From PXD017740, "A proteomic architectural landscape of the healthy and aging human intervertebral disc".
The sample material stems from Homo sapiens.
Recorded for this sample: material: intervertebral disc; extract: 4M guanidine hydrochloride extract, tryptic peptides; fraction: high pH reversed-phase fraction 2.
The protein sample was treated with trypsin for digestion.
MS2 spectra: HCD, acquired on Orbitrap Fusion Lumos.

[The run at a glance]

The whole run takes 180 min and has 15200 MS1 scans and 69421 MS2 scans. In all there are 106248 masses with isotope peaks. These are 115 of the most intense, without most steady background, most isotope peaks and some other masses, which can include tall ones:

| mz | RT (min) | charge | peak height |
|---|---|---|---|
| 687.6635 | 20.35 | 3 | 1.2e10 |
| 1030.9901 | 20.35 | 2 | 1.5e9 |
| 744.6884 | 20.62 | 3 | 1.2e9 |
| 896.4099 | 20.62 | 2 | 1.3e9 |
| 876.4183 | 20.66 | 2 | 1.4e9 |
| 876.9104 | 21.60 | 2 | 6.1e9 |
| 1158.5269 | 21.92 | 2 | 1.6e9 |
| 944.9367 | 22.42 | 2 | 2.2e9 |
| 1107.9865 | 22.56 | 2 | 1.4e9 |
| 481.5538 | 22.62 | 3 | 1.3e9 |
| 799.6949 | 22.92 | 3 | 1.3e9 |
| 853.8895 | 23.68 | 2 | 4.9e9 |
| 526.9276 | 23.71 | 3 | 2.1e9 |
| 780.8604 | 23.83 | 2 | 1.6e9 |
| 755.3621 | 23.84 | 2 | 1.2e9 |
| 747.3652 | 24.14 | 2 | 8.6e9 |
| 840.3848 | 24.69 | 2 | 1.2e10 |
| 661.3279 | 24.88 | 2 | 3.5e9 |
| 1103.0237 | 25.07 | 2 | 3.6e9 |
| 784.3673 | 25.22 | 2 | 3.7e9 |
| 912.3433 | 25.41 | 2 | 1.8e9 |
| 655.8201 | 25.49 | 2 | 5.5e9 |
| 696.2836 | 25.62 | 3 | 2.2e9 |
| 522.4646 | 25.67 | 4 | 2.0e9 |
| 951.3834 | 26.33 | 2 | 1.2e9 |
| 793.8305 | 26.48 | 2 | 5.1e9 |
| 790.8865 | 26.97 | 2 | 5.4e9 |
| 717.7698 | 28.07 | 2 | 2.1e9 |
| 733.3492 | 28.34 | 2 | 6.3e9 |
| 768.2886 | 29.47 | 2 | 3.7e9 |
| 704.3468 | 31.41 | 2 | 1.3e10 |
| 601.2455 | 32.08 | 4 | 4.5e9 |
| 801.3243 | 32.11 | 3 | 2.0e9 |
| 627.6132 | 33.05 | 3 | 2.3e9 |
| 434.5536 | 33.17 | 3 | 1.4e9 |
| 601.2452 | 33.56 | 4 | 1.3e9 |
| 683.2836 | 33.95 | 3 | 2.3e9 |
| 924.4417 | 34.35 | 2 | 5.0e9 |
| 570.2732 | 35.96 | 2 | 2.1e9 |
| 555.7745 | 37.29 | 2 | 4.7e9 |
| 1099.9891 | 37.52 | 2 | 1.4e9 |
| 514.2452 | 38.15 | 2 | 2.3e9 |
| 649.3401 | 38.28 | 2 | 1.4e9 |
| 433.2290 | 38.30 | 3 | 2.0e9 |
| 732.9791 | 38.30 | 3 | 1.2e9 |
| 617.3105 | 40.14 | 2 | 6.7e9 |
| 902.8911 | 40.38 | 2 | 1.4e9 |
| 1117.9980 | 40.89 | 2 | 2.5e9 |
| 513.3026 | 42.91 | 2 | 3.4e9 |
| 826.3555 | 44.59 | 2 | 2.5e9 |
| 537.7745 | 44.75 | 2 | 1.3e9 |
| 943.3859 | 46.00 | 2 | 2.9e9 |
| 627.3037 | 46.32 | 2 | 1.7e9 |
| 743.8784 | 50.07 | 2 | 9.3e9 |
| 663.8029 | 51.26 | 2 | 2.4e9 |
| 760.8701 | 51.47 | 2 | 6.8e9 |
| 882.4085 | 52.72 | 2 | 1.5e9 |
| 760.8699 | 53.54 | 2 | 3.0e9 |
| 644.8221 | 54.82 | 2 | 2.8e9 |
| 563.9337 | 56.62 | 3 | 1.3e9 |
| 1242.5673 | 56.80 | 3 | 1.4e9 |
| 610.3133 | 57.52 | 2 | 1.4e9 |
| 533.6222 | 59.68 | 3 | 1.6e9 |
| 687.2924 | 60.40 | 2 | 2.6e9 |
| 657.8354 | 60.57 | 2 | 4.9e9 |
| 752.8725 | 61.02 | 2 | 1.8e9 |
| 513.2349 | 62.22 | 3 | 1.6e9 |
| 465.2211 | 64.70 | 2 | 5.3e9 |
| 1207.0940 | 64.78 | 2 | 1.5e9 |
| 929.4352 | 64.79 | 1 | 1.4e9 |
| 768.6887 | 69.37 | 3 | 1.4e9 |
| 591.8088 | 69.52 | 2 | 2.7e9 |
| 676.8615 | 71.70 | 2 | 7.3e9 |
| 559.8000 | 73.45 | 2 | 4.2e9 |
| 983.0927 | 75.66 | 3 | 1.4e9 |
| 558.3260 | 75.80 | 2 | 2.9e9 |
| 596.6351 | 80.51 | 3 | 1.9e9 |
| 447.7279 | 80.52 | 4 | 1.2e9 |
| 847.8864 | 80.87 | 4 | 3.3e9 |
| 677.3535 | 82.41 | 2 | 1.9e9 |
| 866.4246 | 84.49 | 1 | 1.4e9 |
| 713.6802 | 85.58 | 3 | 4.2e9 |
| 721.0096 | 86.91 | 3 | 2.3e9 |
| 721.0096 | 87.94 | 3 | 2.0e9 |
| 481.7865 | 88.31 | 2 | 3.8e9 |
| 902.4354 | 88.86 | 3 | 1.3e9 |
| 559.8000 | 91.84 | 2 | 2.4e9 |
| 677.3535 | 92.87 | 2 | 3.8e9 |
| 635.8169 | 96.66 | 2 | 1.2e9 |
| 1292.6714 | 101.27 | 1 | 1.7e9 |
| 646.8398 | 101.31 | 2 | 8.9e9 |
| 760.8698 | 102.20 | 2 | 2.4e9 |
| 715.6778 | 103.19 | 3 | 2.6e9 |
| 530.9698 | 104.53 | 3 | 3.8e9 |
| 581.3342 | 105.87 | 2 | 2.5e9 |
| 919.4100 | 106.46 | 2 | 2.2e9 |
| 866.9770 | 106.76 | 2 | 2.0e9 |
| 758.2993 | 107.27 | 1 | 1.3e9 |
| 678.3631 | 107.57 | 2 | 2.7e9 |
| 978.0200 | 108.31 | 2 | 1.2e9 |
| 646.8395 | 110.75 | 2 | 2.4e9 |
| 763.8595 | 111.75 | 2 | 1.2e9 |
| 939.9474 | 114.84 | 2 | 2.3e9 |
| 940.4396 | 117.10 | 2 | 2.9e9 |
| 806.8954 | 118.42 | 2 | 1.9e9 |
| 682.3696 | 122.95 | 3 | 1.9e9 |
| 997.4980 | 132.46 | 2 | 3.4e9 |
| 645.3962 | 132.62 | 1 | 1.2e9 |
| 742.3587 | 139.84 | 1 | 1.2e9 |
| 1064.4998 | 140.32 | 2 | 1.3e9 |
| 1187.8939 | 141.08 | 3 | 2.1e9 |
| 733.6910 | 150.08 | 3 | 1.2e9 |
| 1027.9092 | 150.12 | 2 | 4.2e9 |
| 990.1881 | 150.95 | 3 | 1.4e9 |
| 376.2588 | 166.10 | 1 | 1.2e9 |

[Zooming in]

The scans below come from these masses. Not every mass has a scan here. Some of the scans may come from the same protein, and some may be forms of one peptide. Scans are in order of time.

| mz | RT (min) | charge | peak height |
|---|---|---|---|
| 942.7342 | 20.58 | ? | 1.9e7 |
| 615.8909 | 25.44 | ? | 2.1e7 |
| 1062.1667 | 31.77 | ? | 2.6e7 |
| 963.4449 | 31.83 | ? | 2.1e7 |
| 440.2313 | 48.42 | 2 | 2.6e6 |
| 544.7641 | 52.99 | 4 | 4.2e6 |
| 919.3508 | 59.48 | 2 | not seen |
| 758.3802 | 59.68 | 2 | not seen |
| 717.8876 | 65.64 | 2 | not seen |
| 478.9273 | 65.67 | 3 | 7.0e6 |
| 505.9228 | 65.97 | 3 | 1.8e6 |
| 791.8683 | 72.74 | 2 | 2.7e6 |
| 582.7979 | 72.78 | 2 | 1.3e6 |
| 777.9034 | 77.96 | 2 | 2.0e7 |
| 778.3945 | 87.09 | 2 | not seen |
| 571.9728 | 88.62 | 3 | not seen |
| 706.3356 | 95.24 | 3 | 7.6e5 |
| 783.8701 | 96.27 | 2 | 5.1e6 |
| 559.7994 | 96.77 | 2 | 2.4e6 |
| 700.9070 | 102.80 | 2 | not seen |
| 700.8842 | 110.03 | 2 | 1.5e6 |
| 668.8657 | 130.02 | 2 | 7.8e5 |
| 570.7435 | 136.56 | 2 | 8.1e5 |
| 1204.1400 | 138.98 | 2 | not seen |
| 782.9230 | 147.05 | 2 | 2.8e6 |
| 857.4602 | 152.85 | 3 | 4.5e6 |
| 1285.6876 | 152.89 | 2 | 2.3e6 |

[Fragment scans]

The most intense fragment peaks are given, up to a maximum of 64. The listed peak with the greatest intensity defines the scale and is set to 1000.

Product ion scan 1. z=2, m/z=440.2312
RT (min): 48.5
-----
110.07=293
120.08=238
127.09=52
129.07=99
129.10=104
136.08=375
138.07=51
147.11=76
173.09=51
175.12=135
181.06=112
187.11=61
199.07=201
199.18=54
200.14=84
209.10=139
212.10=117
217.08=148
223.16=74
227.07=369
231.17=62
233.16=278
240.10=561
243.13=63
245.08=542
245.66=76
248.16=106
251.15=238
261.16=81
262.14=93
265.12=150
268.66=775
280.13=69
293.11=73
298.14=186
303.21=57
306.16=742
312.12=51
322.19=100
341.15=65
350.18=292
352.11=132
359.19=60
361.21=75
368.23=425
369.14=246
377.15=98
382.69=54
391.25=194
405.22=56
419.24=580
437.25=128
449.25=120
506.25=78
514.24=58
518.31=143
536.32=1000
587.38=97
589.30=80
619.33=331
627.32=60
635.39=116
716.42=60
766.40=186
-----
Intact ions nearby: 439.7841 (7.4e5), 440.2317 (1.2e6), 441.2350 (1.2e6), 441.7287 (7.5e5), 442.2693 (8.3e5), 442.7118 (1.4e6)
What each peak is: 231.17 (y2 +LV); 368.23 (y3 +H); 536.32 (y5 +PA); 268.66 (y5++); 635.39 (y6 +V); 245.08 (b2 +ED); 227.07 (b2-H2O); 217.08 (a2); 306.16 (internal-PAH); 322.19 (internal-AHL); 405.22 (internal-VPAH); 419.24 (internal-PAHL); 110.07 (imm. H)
Proposed peptide: EDVPAHLV
Match confidence: very likely

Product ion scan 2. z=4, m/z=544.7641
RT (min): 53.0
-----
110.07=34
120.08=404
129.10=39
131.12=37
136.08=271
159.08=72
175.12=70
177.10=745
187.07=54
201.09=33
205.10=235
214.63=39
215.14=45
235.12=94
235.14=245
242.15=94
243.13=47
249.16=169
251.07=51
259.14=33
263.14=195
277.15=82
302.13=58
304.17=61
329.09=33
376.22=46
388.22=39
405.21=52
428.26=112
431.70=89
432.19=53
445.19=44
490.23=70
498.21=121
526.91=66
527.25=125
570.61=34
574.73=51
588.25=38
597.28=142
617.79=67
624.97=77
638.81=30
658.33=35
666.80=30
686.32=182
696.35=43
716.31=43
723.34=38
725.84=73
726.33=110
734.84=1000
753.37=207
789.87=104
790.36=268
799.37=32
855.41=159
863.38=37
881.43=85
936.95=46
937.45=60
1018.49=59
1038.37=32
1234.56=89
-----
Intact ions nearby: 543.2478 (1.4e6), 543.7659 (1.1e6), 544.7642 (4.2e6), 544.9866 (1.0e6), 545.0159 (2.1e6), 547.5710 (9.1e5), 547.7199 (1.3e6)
What each peak is: 175.12 (y1 +R); 498.21 (y3 +YC(cam)); 597.28 (y4 +V); 696.35 (y5 +V); 753.37 (y6 +G); 881.43 (y7 +Q); 1018.49 (y8 +H); 1234.56 (y10 +SE); 617.79 (y10++); 686.32 (y11++ +H); 734.84 (y12++ +P); 490.23 (y12+++); 855.41 (y14++ +LQ); 570.61 (y14+++); 936.95 (y15++ +Y); 624.97 (y15+++); 205.10 (b2 +GF); 304.17 (b3 +V); 725.84 (y12-H2O++); 726.33 (y12-NH3++); 789.87 (y13-H2O++); 790.36 (y13-NH3++); 177.10 (a2); 235.12 (internal-PH); 235.14 (internal-VY-CO); 242.15 (internal-LQ); 249.16 (internal-YL-CO); 263.14 (internal-VY); 277.15 (internal-YL); 376.22 (internal-VYL); 405.21 (internal-YLQ); 588.25 (internal-PHSEH); 716.31 (internal-PHSEHQ); 110.07 (imm. H); 120.08 (imm. F); 136.08 (imm. Y); 937.45 (y15++ iso1)
Proposed peptide: GFVYLQPHSEHQGVVYC(cam)R
Match confidence: near certain

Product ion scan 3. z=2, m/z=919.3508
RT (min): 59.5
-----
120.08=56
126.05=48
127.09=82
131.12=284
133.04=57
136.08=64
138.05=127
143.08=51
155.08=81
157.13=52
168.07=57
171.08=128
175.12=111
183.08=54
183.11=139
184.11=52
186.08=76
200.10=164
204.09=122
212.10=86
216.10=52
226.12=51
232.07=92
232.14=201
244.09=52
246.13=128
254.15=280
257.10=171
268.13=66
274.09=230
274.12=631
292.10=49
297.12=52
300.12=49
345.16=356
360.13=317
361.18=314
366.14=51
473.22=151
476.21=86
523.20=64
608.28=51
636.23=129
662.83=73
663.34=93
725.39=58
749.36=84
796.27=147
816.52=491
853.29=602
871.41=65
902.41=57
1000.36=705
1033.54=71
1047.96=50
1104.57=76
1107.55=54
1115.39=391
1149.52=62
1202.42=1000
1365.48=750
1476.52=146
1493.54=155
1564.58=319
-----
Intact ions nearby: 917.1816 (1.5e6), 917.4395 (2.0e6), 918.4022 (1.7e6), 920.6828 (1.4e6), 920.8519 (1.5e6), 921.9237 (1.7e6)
What each peak is: 175.12 (y1 +R); 232.14 (y2 +G); 361.18 (y3 +E); 476.21 (y4 +D); 636.23 (y5 +C(cam)); 796.27 (y6 +C(cam)); 853.29 (y7 +G); 1000.36 (y8 +F); 1115.39 (y9 +D); 1202.42 (y10 +S); 1365.48 (y11 +Y); 1493.54 (y12 +Q); 1564.58 (y13 +A); 274.12 (b2 +LC(cam)); 345.16 (b3 +A); 473.22 (b4 +Q); 1476.52 (y12-NH3); 246.13 (a2); 200.10 (internal-AQ); 232.07 (internal-C(cam)A); 360.13 (internal-C(cam)AQ); 523.20 (internal-C(cam)AQY); 120.08 (imm. F); 133.04 (imm. C(cam)); 136.08 (imm. Y)
Proposed peptide: LC(cam)AQYSDFGC(cam)C(cam)DEGR
Match confidence: near certain

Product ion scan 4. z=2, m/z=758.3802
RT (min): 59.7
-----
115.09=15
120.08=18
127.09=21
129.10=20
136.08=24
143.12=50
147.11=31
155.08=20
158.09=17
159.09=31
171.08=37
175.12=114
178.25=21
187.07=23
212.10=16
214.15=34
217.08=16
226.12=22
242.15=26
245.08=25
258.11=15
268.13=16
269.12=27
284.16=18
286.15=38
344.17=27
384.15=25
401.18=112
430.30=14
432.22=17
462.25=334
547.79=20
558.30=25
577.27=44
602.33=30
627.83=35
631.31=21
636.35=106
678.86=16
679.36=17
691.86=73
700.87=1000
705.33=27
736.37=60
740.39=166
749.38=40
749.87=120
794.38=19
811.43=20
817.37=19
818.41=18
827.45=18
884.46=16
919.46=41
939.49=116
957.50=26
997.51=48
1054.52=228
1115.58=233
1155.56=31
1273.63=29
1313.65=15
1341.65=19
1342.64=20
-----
What each peak is: 175.12 (y1 +R); 462.25 (y3 +TW); 577.27 (y4 +D); 705.33 (y5 +Q); 818.41 (y6 +I); 919.46 (y7 +T); 1115.58 (y9 +PV); 558.30 (y9++); 636.35 (y10++ +R); 700.87 (y11++ +E); 245.08 (b2 +DE); 401.18 (b3 +R); 811.43 (b7); 939.49 (b8 +Q); 1054.52 (b9 +D); 1155.56 (b10 +T); 1341.65 (b11 +W); 158.09 (y1-NH3); 344.17 (y2-NH3); 627.83 (y10-NH3++); 691.86 (y11-H2O++); 384.15 (b3-NH3); 217.08 (a2); 1313.65 (a11); 749.87 (precursor-NH3++); 214.15 (internal-IQ-CO); 242.15 (internal-IQ); 286.15 (internal-ER); 159.09 (imm. W)
Proposed peptide: DERPVTIQDTWR
Match confidence: near certain

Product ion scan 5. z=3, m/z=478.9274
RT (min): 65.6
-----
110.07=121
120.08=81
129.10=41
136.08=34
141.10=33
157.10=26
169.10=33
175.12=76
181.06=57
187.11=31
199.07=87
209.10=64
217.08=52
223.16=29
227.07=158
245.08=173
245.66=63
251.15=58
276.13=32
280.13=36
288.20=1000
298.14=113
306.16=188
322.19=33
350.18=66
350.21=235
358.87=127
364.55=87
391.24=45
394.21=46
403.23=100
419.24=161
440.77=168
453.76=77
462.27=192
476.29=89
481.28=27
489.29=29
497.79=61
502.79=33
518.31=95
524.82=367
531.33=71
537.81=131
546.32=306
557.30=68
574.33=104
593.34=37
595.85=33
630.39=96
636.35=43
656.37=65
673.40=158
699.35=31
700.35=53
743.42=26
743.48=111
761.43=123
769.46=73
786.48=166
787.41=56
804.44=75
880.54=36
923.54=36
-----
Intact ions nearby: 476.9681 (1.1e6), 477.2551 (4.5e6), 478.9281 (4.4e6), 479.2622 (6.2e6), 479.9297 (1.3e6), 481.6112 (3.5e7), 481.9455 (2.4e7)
Relative to scan 1, this peptide measures about 555.31 Da heavier. The peaks in common include scan 1's b2. Moved by the same mass, divided by the ion's charge: scan 1's y2 to 786.48 (y6 here), y3 to 923.54 (y7 here), y5++ to 546.32 (y9++ here).
What each peak is: 175.12 (y1 +R); 288.20 (y2 +I); 403.23 (y3 +D); 574.33 (y4 +K(carb)); 673.40 (y5 +V); 786.48 (y6 +L); 923.54 (y7 +H); 462.27 (y7++); 497.79 (y8++ +A); 546.32 (y9++ +P); 364.55 (y9+++); 595.85 (y10++ +V); 245.08 (b2 +ED); 557.30 (y4-NH3); 656.37 (y5-NH3); 769.46 (y6-NH3); 453.76 (y7-NH3++); 537.81 (y9-NH3++); 227.07 (b2-H2O); 217.08 (a2); 141.10 (internal-PA-CO); 169.10 (internal-PA); 209.10 (internal-AH); 223.16 (internal-HL-CO); 251.15 (internal-HL); 306.16 (internal-PAH); 322.19 (internal-AHL); 419.24 (internal-PAHL); 518.31 (internal-PAHLV); 110.07 (imm. H)
Proposed peptide: EDVPAHLVK(carb)DIR
Match confidence: very likely

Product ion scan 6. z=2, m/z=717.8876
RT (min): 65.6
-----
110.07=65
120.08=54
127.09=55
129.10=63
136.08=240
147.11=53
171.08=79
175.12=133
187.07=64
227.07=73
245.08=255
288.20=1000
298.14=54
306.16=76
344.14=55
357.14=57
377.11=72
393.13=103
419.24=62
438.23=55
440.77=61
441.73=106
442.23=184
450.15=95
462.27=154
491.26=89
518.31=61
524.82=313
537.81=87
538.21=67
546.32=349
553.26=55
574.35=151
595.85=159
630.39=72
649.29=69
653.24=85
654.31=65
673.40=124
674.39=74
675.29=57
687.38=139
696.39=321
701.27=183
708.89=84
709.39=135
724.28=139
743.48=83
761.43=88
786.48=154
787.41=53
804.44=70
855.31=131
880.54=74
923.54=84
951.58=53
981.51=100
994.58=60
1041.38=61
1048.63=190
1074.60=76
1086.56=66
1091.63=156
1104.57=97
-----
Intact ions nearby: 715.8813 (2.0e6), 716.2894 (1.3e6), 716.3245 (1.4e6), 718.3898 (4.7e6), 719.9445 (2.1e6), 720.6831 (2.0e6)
Same neutral mass as scan 5, in a different charge state and at about the same time. The peaks in common include that scan's y1, y2, y5, y6, y7, y7++, y9++ and y10++.
What each peak is: 175.12 (y1 +R); 288.20 (y2 +I); 673.40 (y5 +VK(carb)D); 786.48 (y6 +L); 923.54 (y7 +H); 462.27 (y7++); 994.58 (y8 +A); 1091.63 (y9 +P); 546.32 (y9++); 595.85 (y10++ +V); 245.08 (b2 +ED); 344.14 (b3 +V); 649.29 (b6 +PAH); 1074.60 (y9-NH3); 537.81 (y9-NH3++); 227.07 (b2-H2O); 306.16 (internal-PAH); 419.24 (internal-PAHL); 518.31 (internal-PAHLV); 110.07 (imm. H)
Proposed peptide: EDVPAHLVK(carb)DIR
Match confidence: very likely

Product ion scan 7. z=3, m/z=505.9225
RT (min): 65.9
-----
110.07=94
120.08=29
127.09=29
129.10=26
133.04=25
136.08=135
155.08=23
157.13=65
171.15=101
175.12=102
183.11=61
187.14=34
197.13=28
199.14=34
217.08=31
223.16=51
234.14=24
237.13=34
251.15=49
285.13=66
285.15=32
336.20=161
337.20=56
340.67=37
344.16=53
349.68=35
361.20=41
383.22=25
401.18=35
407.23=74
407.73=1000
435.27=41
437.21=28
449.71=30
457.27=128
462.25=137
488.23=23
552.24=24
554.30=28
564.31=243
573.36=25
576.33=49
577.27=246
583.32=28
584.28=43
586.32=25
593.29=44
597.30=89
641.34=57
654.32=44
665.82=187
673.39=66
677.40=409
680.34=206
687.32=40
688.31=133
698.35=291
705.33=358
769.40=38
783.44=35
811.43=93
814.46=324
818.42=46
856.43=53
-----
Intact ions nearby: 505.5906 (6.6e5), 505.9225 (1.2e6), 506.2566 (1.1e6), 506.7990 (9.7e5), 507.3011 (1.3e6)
Same neutral mass as scan 4, at another charge, but 6 min later. Recurring here: that scan's b3, b7, y1, y3, y4, y5 and y6.
What each peak is: 175.12 (y1 +R); 361.20 (y2 +W); 462.25 (y3 +T); 577.27 (y4 +D); 705.33 (y5 +Q); 818.42 (y6 +I); 401.18 (b3 +DER); 597.30 (b5 +PV); 698.35 (b6 +T); 349.68 (b6++); 811.43 (b7 +I); 687.32 (y5-H2O); 688.31 (y5-NH3); 344.16 (y5-H2O++); 680.34 (b6-H2O); 340.67 (b6-H2O++); 217.08 (a2); 783.44 (a7)
Proposed peptide: DERPVTIQDTWR
Match confidence: near certain

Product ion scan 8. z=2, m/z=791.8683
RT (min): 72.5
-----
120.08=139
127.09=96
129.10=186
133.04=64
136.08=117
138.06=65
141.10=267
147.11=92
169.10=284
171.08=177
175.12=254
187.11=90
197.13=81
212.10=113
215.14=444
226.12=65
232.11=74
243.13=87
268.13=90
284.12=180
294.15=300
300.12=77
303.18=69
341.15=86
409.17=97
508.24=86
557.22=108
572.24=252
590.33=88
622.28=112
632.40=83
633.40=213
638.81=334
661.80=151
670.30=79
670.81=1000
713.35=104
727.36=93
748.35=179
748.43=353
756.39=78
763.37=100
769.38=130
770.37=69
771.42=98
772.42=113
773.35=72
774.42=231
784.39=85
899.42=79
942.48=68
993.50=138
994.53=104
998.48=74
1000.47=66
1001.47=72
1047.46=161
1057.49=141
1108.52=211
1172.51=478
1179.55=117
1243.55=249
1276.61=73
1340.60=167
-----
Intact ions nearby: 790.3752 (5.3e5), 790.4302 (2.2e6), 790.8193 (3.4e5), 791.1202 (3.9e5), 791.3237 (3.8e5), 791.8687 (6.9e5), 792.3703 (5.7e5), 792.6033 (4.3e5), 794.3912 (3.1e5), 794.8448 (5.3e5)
What each peak is: 147.11 (y1 +K); 294.15 (y2 +M(ox)); 409.17 (y3 +D); 572.24 (y4 +Y); 784.39 (y6 +IV); 899.42 (y7 +D); 1000.47 (y8 +T); 1057.49 (y9 +G); 1172.51 (y10 +N(deam)); 1243.55 (y11 +A); 622.28 (y11++); 1340.60 (y12 +P); 670.81 (y12++); 243.13 (b2 +EI); 129.10 (y1-H2O); 1108.52 (y10-CH4SO); 1179.55 (y11-CH4SO); 1276.61 (y12-CH4SO); 638.81 (y12-CH4SO++); 661.80 (y12-H2O++); 508.24 (b5-H2O); 215.14 (a2); 141.10 (internal-PA-CO); 169.10 (internal-PA); 284.12 (internal-PAN(deam)); 341.15 (internal-PAN(deam)G); 557.22 (internal-PAN(deam)GTD); 136.08 (imm. Y); 1001.47 (y8 iso1)
Proposed peptide: EIPAN(deam)GTDIVYDM(ox)K
Match confidence: near certain

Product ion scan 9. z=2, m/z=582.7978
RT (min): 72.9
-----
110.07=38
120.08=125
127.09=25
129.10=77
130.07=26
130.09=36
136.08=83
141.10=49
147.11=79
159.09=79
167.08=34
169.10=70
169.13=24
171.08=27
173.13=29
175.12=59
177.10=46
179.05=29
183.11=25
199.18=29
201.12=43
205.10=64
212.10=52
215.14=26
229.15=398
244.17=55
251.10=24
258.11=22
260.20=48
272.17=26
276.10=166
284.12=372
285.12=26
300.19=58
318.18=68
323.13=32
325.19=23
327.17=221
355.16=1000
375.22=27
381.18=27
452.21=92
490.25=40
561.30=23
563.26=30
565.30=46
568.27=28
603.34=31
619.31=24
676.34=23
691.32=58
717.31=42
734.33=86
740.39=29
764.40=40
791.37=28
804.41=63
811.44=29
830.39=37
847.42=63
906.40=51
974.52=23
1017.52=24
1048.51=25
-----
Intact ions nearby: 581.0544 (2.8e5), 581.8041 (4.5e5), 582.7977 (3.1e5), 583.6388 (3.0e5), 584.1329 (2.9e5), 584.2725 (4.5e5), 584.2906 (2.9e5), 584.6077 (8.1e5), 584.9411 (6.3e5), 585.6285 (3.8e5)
What each peak is: 147.11 (y1 +K); 619.31 (y5); 734.33 (y6 +D); 847.42 (y7 +L); 1017.52 (y9 +GL); 205.10 (b2 +FG); 318.18 (b3 +L); 129.10 (y1-H2O); 130.09 (y1-NH3); 717.31 (y6-NH3); 830.39 (y7-NH3); 177.10 (a2); 120.08 (imm. F)
Proposed peptide: FGLLDEDGK(carb)K
Match confidence: toss-up

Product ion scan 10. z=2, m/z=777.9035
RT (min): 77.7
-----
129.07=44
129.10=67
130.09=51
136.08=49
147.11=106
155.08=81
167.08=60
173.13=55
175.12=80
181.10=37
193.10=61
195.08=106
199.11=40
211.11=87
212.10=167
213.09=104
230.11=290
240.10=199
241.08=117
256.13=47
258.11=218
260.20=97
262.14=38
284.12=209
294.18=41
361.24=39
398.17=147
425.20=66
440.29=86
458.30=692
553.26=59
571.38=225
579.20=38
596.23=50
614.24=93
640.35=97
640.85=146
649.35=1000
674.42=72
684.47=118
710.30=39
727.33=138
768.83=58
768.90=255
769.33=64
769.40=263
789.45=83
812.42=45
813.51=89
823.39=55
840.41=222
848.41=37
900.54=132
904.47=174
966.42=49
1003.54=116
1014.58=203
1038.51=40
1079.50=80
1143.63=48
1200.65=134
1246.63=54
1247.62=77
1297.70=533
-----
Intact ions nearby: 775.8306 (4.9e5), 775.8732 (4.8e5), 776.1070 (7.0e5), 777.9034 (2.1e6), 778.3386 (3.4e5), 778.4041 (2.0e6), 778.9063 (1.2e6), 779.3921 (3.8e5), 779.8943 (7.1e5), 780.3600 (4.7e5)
What each peak is: 147.11 (y1 +K); 260.20 (y2 +L); 361.24 (y3 +T); 458.30 (y4 +P); 571.38 (y5 +L); 684.47 (y6 +I); 813.51 (y7 +E); 900.54 (y8 +S); 1014.58 (y9 +N); 1143.63 (y10 +E); 1200.65 (y11 +G); 1297.70 (y12 +P); 649.35 (y12++); 258.11 (b2 +QE); 129.10 (y1-H2O); 130.09 (y1-NH3); 440.29 (y4-H2O); 640.35 (y12-H2O++); 640.85 (y12-NH3++); 240.10 (b2-H2O); 241.08 (b2-NH3); 966.42 (b9-H2O); 1079.50 (b10-H2O); 230.11 (a2); 768.90 (precursor-H2O++); 155.08 (internal-PG); 181.10 (internal-PT-H2O); 199.11 (internal-PT); 284.12 (internal-EPG); 398.17 (internal-PGEN); 614.24 (internal-PGENSE); 769.40 (precursor-H2O++ iso1)
Proposed peptide: QEPGENSEILPTLK
Match confidence: near certain

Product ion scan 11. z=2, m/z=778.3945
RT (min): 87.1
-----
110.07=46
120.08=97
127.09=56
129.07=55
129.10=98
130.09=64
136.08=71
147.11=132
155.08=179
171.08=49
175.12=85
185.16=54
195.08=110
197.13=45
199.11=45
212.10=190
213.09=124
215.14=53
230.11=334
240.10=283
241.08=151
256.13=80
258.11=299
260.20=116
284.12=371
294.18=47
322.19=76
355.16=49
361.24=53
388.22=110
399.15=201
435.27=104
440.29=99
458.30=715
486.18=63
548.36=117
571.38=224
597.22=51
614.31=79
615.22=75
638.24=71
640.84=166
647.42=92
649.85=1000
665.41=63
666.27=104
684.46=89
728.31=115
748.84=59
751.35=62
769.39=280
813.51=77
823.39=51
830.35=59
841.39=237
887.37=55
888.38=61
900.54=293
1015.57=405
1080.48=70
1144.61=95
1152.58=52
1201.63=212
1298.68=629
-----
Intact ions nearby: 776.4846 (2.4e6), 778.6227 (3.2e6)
Relative to scan 10, this peptide measures about 0.98 Da heavier. Shared peaks include scan 10's y1, y2, y3, y4, y5, y6, y7 and y8. Moved by the same mass, divided by the ion's charge: that scan's y9 to 1015.57, y10 to 1144.61, y11 to 1201.63, y12 to 1298.68, y12++ to 649.85.
What each peak is: 147.11 (y1 +K); 260.20 (y2 +L); 361.24 (y3 +T); 458.30 (y4 +P); 571.38 (y5 +L); 684.46 (y6 +I); 813.51 (y7 +E); 900.54 (y8 +S); 1015.57 (y9 +N(deam)); 1144.61 (y10 +E); 1201.63 (y11 +G); 1298.68 (y12 +P); 649.85 (y12++); 258.11 (b2 +QE); 355.16 (b3 +P); 129.10 (y1-H2O); 130.09 (y1-NH3); 440.29 (y4-H2O); 640.84 (y12-H2O++); 240.10 (b2-H2O); 241.08 (b2-NH3); 638.24 (b6-H2O); 1080.48 (b10-H2O); 230.11 (a2); 769.39 (precursor-H2O++); 127.09 (internal-PG-CO); 155.08 (internal-PG); 197.13 (internal-TL-H2O); 199.11 (internal-PT); 215.14 (internal-TL); 284.12 (internal-EPG); 399.15 (internal-PGEN(deam)); 486.18 (internal-PGEN(deam)S); 615.22 (internal-PGEN(deam)SE)
Proposed peptide: QEPGEN(deam)SEILPTLK
Match confidence: near certain

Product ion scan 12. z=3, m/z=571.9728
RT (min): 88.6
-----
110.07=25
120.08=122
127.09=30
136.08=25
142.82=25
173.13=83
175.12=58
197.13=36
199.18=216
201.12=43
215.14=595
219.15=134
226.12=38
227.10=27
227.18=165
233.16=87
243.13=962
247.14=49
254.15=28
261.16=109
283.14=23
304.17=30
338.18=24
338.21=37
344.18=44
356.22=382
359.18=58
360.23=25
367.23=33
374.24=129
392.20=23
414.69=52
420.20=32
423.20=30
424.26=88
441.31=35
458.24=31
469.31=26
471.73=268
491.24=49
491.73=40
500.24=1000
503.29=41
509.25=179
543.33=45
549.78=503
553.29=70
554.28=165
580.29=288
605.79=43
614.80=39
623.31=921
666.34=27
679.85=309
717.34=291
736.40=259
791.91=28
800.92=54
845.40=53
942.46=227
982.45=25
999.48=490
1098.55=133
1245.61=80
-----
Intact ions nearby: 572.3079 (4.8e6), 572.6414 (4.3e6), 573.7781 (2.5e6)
What each peak is: 175.12 (y1 +R); 338.18 (y2 +Y); 509.25 (y4 +GN); 580.29 (y5 +A); 717.34 (y6 +H); 359.18 (y6++); 845.40 (y7 +Q); 423.20 (y7++); 942.46 (y8 +P); 471.73 (y8++); 999.48 (y9 +G); 500.24 (y9++); 1098.55 (y10 +V); 549.78 (y10++); 1245.61 (y11 +F); 623.31 (y11++); 679.85 (y12++ +I); 736.40 (y13++ +L); 800.92 (y14++ +E); 243.13 (b2 +LE); 356.22 (b3 +L); 469.31 (b4 +I); 491.24 (y4-H2O); 414.69 (y7-NH3++); 982.45 (y9-NH3); 491.73 (y9-NH3++); 614.80 (y11-NH3++); 791.91 (y14-H2O++); 338.21 (b3-H2O); 215.14 (a2); 441.31 (a4); 199.18 (internal-LI-CO); 219.15 (internal-FV-CO); 226.12 (internal-PQ); 227.18 (internal-LI); 233.16 (internal-IF-CO); 247.14 (internal-FV); 254.15 (internal-VGP); 261.16 (internal-IF); 283.14 (internal-GPQ); 304.17 (internal-FVG); 360.23 (internal-IFV); 374.24 (internal-LIF); 420.20 (internal-GPQH); 503.29 (internal-ELIF); 110.07 (imm. H); 120.08 (imm. F); 136.08 (imm. Y)
Proposed peptide: LELIFVGPQHAGNYR
Match confidence: near certain

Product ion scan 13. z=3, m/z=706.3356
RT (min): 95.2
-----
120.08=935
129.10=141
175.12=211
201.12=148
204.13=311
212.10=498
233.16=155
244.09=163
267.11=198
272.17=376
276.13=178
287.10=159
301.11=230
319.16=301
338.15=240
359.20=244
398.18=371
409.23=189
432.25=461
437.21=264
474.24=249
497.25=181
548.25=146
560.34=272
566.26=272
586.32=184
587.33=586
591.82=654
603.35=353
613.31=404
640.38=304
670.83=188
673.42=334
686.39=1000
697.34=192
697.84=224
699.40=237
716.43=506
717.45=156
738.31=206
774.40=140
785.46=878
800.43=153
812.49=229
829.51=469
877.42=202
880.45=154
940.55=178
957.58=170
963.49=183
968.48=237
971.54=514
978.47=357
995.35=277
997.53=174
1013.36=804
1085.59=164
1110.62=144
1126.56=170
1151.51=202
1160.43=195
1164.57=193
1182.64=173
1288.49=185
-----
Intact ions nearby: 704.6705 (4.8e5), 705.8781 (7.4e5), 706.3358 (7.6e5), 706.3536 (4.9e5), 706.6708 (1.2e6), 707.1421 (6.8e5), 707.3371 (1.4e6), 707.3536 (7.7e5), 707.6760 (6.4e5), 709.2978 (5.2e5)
What each peak is: 204.13 (y2 +GK); 319.16 (y3 +D); 432.25 (y4 +L); 603.35 (y5 +K(carb)); 716.43 (y6 +L); 829.51 (y7 +L); 957.58 (y8 +Q); 267.11 (b2 +EH); 338.15 (b3 +A); 437.21 (b4 +V); 566.26 (b5 +E); 738.31 (b7 +GD); 1013.36 (b9 +C(cam)D); 1160.43 (b10 +F); 1288.49 (b11 +Q); 129.10 (y1-H2O); 586.32 (y5-NH3); 699.40 (y6-NH3); 812.49 (y7-NH3); 940.55 (y8-NH3); 548.25 (b5-H2O); 995.35 (b9-H2O); 120.08 (imm. F)
Proposed peptide: EHAVEGDC(cam)DFQLLK(carb)LDGK
Match confidence: very likely

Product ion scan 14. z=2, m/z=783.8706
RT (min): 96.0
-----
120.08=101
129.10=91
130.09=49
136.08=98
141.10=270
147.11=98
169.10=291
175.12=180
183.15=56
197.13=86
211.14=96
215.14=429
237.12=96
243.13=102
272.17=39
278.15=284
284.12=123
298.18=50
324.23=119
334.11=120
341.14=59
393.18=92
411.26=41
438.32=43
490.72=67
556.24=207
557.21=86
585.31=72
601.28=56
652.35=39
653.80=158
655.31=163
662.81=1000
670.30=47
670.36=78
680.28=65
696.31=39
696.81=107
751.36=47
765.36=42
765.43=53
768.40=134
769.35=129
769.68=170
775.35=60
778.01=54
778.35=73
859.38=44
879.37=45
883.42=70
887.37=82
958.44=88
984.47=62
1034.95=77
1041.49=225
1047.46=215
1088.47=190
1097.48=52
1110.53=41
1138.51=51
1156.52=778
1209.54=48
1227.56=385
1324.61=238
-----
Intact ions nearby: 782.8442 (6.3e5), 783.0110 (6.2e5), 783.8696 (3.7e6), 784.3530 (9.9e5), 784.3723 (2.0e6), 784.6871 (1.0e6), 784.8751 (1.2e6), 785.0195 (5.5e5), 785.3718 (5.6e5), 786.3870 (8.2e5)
Compared with scan 8, the neutral mass is about 16.00 Da lighter. Recurring here: scan 8's b2 and y1. Shifted by that mass: scan 8's y2 to 278.15, y3 to 393.18, y4 to 556.24, y6 to 768.40, y7 to 883.42.
What each peak is: 147.11 (y1 +K); 278.15 (y2 +M); 393.18 (y3 +D); 556.24 (y4 +Y); 655.31 (y5 +V); 768.40 (y6 +I); 883.42 (y7 +D); 984.47 (y8 +T); 1041.49 (y9 +G); 1156.52 (y10 +N(deam)); 1227.56 (y11 +A); 1324.61 (y12 +P); 662.81 (y12++); 243.13 (b2 +EI); 129.10 (y1-H2O); 130.09 (y1-NH3); 751.36 (y6-NH3); 1138.51 (y10-H2O); 1209.54 (y11-H2O); 653.80 (y12-H2O++); 215.14 (a2); 141.10 (internal-PA-CO); 169.10 (internal-PA); 183.15 (internal-IP-CO); 211.14 (internal-IP); 284.12 (internal-PAN(deam)); 341.14 (internal-PAN(deam)G); 136.08 (imm. Y)
Proposed peptide: EIPAN(deam)GTDIVYDMK
Match confidence: near certain

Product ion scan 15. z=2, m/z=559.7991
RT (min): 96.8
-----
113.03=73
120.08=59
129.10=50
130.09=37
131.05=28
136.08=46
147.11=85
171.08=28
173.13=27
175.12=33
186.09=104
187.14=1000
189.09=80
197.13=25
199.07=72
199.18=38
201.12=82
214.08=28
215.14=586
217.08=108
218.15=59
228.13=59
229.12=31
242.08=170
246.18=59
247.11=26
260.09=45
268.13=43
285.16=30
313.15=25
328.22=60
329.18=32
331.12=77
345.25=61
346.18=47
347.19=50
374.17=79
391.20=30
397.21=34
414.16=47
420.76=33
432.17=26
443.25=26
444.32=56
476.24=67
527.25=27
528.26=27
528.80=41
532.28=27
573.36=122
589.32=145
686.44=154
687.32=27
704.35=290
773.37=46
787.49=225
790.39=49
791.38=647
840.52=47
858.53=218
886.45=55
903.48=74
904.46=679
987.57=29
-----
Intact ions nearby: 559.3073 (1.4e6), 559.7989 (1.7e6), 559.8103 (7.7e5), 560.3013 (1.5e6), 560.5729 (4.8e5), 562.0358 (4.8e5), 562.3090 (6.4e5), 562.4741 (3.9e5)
What each peak is: none made
Proposed peptide: no reliable match

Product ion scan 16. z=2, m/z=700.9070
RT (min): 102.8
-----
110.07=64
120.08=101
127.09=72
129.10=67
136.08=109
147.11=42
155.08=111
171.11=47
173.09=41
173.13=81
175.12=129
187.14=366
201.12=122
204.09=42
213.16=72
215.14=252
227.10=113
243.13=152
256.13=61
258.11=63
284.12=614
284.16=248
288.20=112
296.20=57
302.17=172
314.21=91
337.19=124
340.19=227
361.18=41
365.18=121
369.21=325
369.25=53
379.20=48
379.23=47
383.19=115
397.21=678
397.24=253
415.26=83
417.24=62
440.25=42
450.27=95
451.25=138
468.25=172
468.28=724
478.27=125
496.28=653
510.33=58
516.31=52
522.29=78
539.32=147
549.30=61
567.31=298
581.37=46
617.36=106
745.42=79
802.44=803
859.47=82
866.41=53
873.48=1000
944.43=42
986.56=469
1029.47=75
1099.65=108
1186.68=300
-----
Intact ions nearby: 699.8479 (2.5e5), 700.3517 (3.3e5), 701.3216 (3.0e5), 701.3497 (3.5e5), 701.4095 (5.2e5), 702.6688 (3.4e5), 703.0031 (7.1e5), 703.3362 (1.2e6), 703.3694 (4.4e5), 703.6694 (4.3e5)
What each peak is: 175.12 (y1 +R); 288.20 (y2 +L); 417.24 (y3 +E); 516.31 (y4 +V); 617.36 (y5 +T); 745.42 (y6 +Q); 802.44 (y7 +G); 873.48 (y8 +A); 986.56 (y9 +L); 1099.65 (y10 +L); 1186.68 (y11 +S); 215.14 (b2 +TL); 302.17 (b3 +S); 415.26 (b4 +L); 284.16 (b3-H2O); 397.24 (b4-H2O); 510.33 (b5-H2O); 581.37 (b6-H2O); 187.14 (a2); 173.13 (internal-LS-CO); 201.12 (internal-LS); 243.13 (internal-EL); 296.20 (internal-LSL-H2O); 314.21 (internal-LSL)
Proposed peptide: TLSLLAGQTVELR
Match confidence: near certain

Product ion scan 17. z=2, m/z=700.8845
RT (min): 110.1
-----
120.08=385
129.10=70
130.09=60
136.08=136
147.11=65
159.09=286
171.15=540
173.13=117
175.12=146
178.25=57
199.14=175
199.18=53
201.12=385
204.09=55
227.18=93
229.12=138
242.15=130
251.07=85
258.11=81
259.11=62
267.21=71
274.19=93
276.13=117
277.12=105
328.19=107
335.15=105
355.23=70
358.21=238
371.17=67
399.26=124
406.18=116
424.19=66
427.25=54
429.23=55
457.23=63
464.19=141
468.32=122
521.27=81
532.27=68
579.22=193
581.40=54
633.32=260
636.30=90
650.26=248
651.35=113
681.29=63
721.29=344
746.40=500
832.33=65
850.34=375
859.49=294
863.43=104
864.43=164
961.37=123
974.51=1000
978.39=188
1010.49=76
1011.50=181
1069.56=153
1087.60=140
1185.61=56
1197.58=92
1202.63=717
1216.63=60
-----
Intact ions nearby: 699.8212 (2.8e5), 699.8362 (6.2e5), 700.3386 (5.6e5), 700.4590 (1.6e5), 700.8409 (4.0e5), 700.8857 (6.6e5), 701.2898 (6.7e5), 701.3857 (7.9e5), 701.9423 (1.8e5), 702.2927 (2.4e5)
What each peak is: 175.12 (y1 +R); 274.19 (y2 +V); 532.27 (y4 +EE); 633.32 (y5 +T); 746.40 (y6 +L); 859.49 (y7 +L); 974.51 (y8 +N(deam)); 1087.60 (y9 +L); 1202.63 (y10 +D); 651.35 (y11++ +V); 199.14 (b2 +VV); 427.25 (b4 +DL); 1185.61 (y10-NH3); 171.15 (a2); 399.26 (a4); 328.19 (internal-VDL); 457.23 (internal-DLN(deam)L)
Proposed peptide: VVDLN(deam)LLTEEVR
Match confidence: near certain

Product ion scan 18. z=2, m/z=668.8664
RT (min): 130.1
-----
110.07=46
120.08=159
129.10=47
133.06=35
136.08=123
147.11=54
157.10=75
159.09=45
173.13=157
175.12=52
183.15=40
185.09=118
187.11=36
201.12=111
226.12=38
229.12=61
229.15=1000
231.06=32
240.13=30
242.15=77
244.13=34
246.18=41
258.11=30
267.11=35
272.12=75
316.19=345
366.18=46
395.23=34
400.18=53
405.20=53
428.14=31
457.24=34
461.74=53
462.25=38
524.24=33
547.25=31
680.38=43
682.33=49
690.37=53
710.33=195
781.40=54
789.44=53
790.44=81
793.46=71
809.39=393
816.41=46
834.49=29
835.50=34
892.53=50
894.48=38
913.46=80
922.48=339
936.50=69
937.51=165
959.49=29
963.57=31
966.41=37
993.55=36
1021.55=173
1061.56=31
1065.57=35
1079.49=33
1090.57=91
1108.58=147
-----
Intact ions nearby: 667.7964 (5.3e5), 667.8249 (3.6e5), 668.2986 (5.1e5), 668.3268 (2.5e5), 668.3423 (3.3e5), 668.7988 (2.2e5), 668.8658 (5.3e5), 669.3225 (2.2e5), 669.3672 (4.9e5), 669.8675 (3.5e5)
What each peak is: 229.15 (y2 +PL); 316.19 (y3 +S); 267.11 (b2 +HE); 366.18 (b3 +V); 524.24 (b5 +TG); 710.33 (b6 +W); 809.39 (b7 +V); 405.20 (b7++); 922.48 (b8 +L); 461.74 (b8++); 1021.55 (b9 +V); 1108.58 (b10 +S); 1090.57 (b10-H2O); 682.33 (a6); 781.40 (a7); 894.48 (a8); 993.55 (a9); 157.10 (internal-SP-CO); 173.13 (internal-VT-CO); 185.09 (internal-SP); 187.11 (internal-VS); 201.12 (internal-VT); 229.12 (internal-EV); 110.07 (imm. H); 159.09 (imm. W)
Proposed peptide: HEVTGWVLVSPL
Match confidence: near certain

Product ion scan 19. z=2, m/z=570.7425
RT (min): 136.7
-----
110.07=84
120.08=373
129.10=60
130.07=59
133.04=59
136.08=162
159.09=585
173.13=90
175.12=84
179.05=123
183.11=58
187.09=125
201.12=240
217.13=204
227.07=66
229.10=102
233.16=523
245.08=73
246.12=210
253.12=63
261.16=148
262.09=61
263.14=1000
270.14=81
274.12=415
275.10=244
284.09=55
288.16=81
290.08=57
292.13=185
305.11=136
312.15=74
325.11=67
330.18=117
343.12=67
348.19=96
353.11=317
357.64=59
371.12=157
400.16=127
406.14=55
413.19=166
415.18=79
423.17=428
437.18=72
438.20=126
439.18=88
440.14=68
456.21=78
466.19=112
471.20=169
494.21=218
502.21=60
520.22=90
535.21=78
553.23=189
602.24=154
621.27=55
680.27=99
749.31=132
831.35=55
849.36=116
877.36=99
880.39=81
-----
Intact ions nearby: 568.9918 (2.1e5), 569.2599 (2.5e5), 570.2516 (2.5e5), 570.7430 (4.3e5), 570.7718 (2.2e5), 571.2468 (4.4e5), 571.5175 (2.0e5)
What each peak is: 292.13 (y2 +WS); 423.17 (y3 +M); 520.22 (y4 +P); 274.12 (b2 +SW); 437.18 (b3 +Y); 621.27 (b5 +PS); 849.36 (b7 +PM); 502.21 (y4-H2O); 831.35 (b7-H2O); 246.12 (a2); 413.19 (internal-PSPM); 415.18 (internal-PMW); 136.08 (imm. Y); 159.09 (imm. W)
Proposed peptide: SWYPSPMWS
Match confidence: near certain

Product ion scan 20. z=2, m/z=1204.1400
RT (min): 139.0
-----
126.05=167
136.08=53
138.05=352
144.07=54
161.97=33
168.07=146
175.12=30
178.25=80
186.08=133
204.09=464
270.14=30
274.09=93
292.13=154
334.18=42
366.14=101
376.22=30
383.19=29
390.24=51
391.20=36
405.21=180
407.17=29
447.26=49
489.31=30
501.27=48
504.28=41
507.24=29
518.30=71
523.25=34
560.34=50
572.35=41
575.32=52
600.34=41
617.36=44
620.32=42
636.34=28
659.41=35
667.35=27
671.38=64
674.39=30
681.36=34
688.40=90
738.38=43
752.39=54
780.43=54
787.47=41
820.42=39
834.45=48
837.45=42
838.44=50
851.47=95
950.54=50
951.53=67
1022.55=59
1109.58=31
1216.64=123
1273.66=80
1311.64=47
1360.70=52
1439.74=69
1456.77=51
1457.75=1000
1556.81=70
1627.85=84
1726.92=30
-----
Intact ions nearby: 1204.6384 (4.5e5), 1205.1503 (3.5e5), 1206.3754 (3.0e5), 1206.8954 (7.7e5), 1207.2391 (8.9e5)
What each peak is: 507.24 (y5); 620.32 (y6 +L); 834.45 (y8 +TI); 1216.64 (y12); 1273.66 (y13 +G); 1360.70 (y14 +S); 1457.75 (y15 +P); 1556.81 (y16 +V); 1627.85 (y17 +A); 1726.92 (y18 +V); 292.13 (b2 +YQ); 405.21 (b3 +L); 518.30 (b4 +L); 681.36 (b5 +Y); 780.43 (b6 +V); 851.47 (b7 +A); 950.54 (b8 +V); 1439.74 (y15-H2O); 501.27 (b4-NH3); 334.18 (internal-YVA); 376.22 (internal-LYV); 383.19 (internal-PPST); 390.24 (internal-LLY); 447.26 (internal-LYVA); 489.31 (internal-LLYV); 523.25 (internal-PSGPPS); 136.08 (imm. Y)
Proposed peptide: YQLLYVAVPSGPPSTTILASSN(deam)K
Match confidence: very likely

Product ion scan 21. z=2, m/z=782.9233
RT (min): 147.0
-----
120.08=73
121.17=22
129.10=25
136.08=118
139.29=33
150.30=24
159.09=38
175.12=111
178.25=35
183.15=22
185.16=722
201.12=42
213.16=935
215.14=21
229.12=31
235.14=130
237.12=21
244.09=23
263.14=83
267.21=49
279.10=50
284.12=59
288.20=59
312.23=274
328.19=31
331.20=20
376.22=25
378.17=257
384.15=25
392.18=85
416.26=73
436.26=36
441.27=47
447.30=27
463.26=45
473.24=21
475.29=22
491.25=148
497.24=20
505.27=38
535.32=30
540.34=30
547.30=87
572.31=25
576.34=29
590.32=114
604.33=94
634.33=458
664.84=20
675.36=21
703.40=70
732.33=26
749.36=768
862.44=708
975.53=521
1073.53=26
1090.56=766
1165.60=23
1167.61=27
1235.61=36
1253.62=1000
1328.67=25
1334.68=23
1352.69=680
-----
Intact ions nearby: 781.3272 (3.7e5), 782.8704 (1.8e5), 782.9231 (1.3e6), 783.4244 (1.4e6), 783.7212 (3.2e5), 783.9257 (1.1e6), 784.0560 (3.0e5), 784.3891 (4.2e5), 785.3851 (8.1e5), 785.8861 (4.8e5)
What each peak is: 175.12 (y1 +R); 288.20 (y2 +L); 416.26 (y3 +Q); 547.30 (y4 +M); 634.33 (y5 +S); 749.36 (y6 +D); 862.44 (y7 +I); 975.53 (y8 +L); 1090.56 (y9 +D); 1253.62 (y10 +Y); 1352.69 (y11 +V); 213.16 (b2 +VI); 312.23 (b3 +V); 475.29 (b4 +Y); 590.32 (b5 +D); 703.40 (b6 +L); 732.33 (y6-NH3); 1073.53 (y9-NH3); 1235.61 (y10-H2O); 1334.68 (y11-H2O); 572.31 (b5-H2O); 185.16 (a2); 447.30 (a4); 201.12 (internal-DL-CO); 229.12 (internal-DL); 235.14 (internal-VY-CO); 263.14 (internal-VY); 279.10 (internal-YD); 376.22 (internal-IVY); 378.17 (internal-VYD); 392.18 (internal-YDL); 491.25 (internal-IVYD); 505.27 (internal-YDLI); 136.08 (imm. Y)
Proposed peptide: VIVYDLIDSMQLR
Match confidence: near certain

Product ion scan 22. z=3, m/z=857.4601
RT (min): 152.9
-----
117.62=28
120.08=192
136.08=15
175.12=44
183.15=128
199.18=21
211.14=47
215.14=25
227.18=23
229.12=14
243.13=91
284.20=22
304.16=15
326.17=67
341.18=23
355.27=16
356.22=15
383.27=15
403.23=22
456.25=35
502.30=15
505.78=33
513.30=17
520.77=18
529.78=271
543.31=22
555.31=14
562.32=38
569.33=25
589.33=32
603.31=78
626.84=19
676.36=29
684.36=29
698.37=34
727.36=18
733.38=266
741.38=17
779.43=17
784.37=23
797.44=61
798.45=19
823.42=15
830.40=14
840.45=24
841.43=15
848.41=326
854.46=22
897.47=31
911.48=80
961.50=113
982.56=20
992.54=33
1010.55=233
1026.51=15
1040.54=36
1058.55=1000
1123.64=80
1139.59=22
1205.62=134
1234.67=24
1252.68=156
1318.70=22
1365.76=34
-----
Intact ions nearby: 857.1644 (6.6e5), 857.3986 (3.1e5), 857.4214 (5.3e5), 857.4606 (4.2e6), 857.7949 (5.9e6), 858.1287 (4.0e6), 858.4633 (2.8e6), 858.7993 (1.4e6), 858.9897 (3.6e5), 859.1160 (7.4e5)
What each peak is: 175.12 (y1 +R); 304.16 (y2 +E); 403.23 (y3 +V); 502.30 (y4 +V); 589.33 (y5 +S); 676.36 (y6 +S); 733.38 (y7 +G); 848.41 (y8 +N(deam)); 961.50 (y9 +I); 1058.55 (y10 +P); 529.78 (y10++); 1205.62 (y11 +F); 603.31 (y11++); 1318.70 (y12 +L); 227.18 (b2 +LL); 284.20 (b3 +G); 383.27 (b4 +V); 569.33 (b6 +GE); 698.37 (b7 +E); 797.44 (b8 +V); 854.46 (b9 +G); 911.48 (b10 +G); 1010.55 (b11 +V); 1123.64 (b12 +L); 1252.68 (b13 +E); 1365.76 (b14 +L); 830.40 (y8-H2O); 1040.54 (y10-H2O); 520.77 (y10-H2O++); 779.43 (b8-H2O); 992.54 (b11-H2O); 1234.67 (b13-H2O); 199.18 (a2); 355.27 (a4); 982.56 (a11); 183.15 (internal-PI-CO); 211.14 (internal-PI); 215.14 (internal-LE-CO); 229.12 (internal-EV); 243.13 (internal-LE); 326.17 (internal-PIN(deam)); 356.22 (internal-LEL); 120.08 (imm. F)
Proposed peptide: LLGVGEEVGGVLELFPIN(deam)GSSVVER
Match confidence: near certain

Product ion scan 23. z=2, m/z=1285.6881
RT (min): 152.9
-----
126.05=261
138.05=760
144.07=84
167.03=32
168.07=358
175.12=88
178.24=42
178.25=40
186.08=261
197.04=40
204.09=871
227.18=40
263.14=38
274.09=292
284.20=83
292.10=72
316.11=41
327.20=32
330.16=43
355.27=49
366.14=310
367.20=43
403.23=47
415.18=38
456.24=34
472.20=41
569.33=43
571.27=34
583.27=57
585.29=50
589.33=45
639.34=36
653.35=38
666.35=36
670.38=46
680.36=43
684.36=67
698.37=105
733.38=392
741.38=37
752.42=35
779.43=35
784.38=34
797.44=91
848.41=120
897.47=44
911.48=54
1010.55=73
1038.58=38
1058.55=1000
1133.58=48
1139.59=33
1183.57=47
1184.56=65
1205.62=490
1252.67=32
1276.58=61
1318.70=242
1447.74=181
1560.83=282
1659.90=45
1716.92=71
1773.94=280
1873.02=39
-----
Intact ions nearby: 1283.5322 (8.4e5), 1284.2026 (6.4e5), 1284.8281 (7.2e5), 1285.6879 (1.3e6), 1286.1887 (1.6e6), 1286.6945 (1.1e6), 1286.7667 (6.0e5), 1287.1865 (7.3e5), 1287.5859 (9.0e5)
The same neutral mass as scan 22, at another charge and at about the same time. Recurring here: that scan's y1, y3, y5, y7, y8, y10, y11 and y12.
What each peak is: 175.12 (y1 +R); 403.23 (y3 +VE); 589.33 (y5 +SV); 733.38 (y7 +GS); 848.41 (y8 +N(deam)); 1058.55 (y10 +PI); 1205.62 (y11 +F); 1318.70 (y12 +L); 1447.74 (y13 +E); 1560.83 (y14 +L); 1659.90 (y15 +V); 1716.92 (y16 +G); 1773.94 (y17 +G); 1873.02 (y18 +V); 227.18 (b2 +LL); 284.20 (b3 +G); 569.33 (b6 +VGE); 698.37 (b7 +E); 797.44 (b8 +V); 911.48 (b10 +GG); 1010.55 (b11 +V); 1252.67 (b13 +LE); 680.36 (b7-H2O); 779.43 (b8-H2O); 670.38 (a7); 316.11 (internal-GEE); 327.20 (internal-LGVG); 415.18 (internal-VGEE)
Proposed peptide: LLGVGEEVGGVLELFPIN(deam)GSSVVER
Match confidence: near certain

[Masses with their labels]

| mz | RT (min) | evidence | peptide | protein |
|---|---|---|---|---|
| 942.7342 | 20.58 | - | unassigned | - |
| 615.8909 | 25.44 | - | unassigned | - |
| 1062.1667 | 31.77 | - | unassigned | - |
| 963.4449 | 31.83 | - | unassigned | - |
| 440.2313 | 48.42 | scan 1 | EDVPAHLV | CCDC80 |
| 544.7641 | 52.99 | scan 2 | GFVYLQPHSEHQGVVYC(cam)R | PDGFRL |
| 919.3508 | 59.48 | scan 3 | LC(cam)AQYSDFGC(cam)C(cam)DEGR | HHIPL1 |
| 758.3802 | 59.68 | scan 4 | DERPVTIQDTWR | PDGFRL |
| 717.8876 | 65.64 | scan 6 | EDVPAHLVK(carb)DIR | CCDC80 |
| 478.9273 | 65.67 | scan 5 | EDVPAHLVK(carb)DIR | CCDC80 |
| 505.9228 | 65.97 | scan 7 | DERPVTIQDTWR | PDGFRL |
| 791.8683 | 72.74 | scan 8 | EIPAN(deam)GTDIVYDM(ox)K | PDGFRL |
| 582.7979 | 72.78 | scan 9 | FGLLDEDGK(carb)K (only a guess) | C4A (or a close relative), if the peptide is right |
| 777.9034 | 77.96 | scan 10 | QEPGENSEILPTLK | GPX3 |
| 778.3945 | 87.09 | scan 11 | QEPGEN(deam)SEILPTLK | GPX3 |
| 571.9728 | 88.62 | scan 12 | LELIFVGPQHAGNYR | A1BG |
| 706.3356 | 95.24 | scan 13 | EHAVEGDC(cam)DFQLLK(carb)LDGK | AHSG |
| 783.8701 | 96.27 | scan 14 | EIPAN(deam)GTDIVYDMK | PDGFRL |
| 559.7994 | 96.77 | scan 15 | unassigned | - |
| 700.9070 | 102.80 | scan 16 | TLSLLAGQTVELR | PDGFRL |
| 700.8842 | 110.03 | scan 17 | VVDLN(deam)LLTEEVR | PDGFC |
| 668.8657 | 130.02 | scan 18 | HEVTGWVLVSPL | IGFBP7 |
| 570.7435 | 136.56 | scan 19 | SWYPSPMWS | CCDC80 |
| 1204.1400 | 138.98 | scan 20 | YQLLYVAVPSGPPSTTILASSN(deam)K | PDGFRL |
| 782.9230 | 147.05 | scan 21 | VIVYDLIDSMQLR | CCDC80 |
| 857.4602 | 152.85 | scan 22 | LLGVGEEVGGVLELFPIN(deam)GSSVVER | CCDC80 |
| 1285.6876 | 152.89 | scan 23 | LLGVGEEVGGVLELFPIN(deam)GSSVVER | CCDC80 |

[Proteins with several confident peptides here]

- Scans 1, 5, 6, 19, 21, 22 and 23: 5 peptides of Coiled-coil domain-containing protein 80 (CCDC80, Q76M96). These scans cover residues 818-854, 877-885 and 887-899 of its 950 residues.
- Scans 2, 4, 7, 8, 14, 16 and 20: 5 peptides of Platelet-derived growth factor receptor-like protein (PDGFRL, Q15198). These scans cover residues 83-95, 215-228, 230-247, 260-282 and 314-325 of its 375 residues.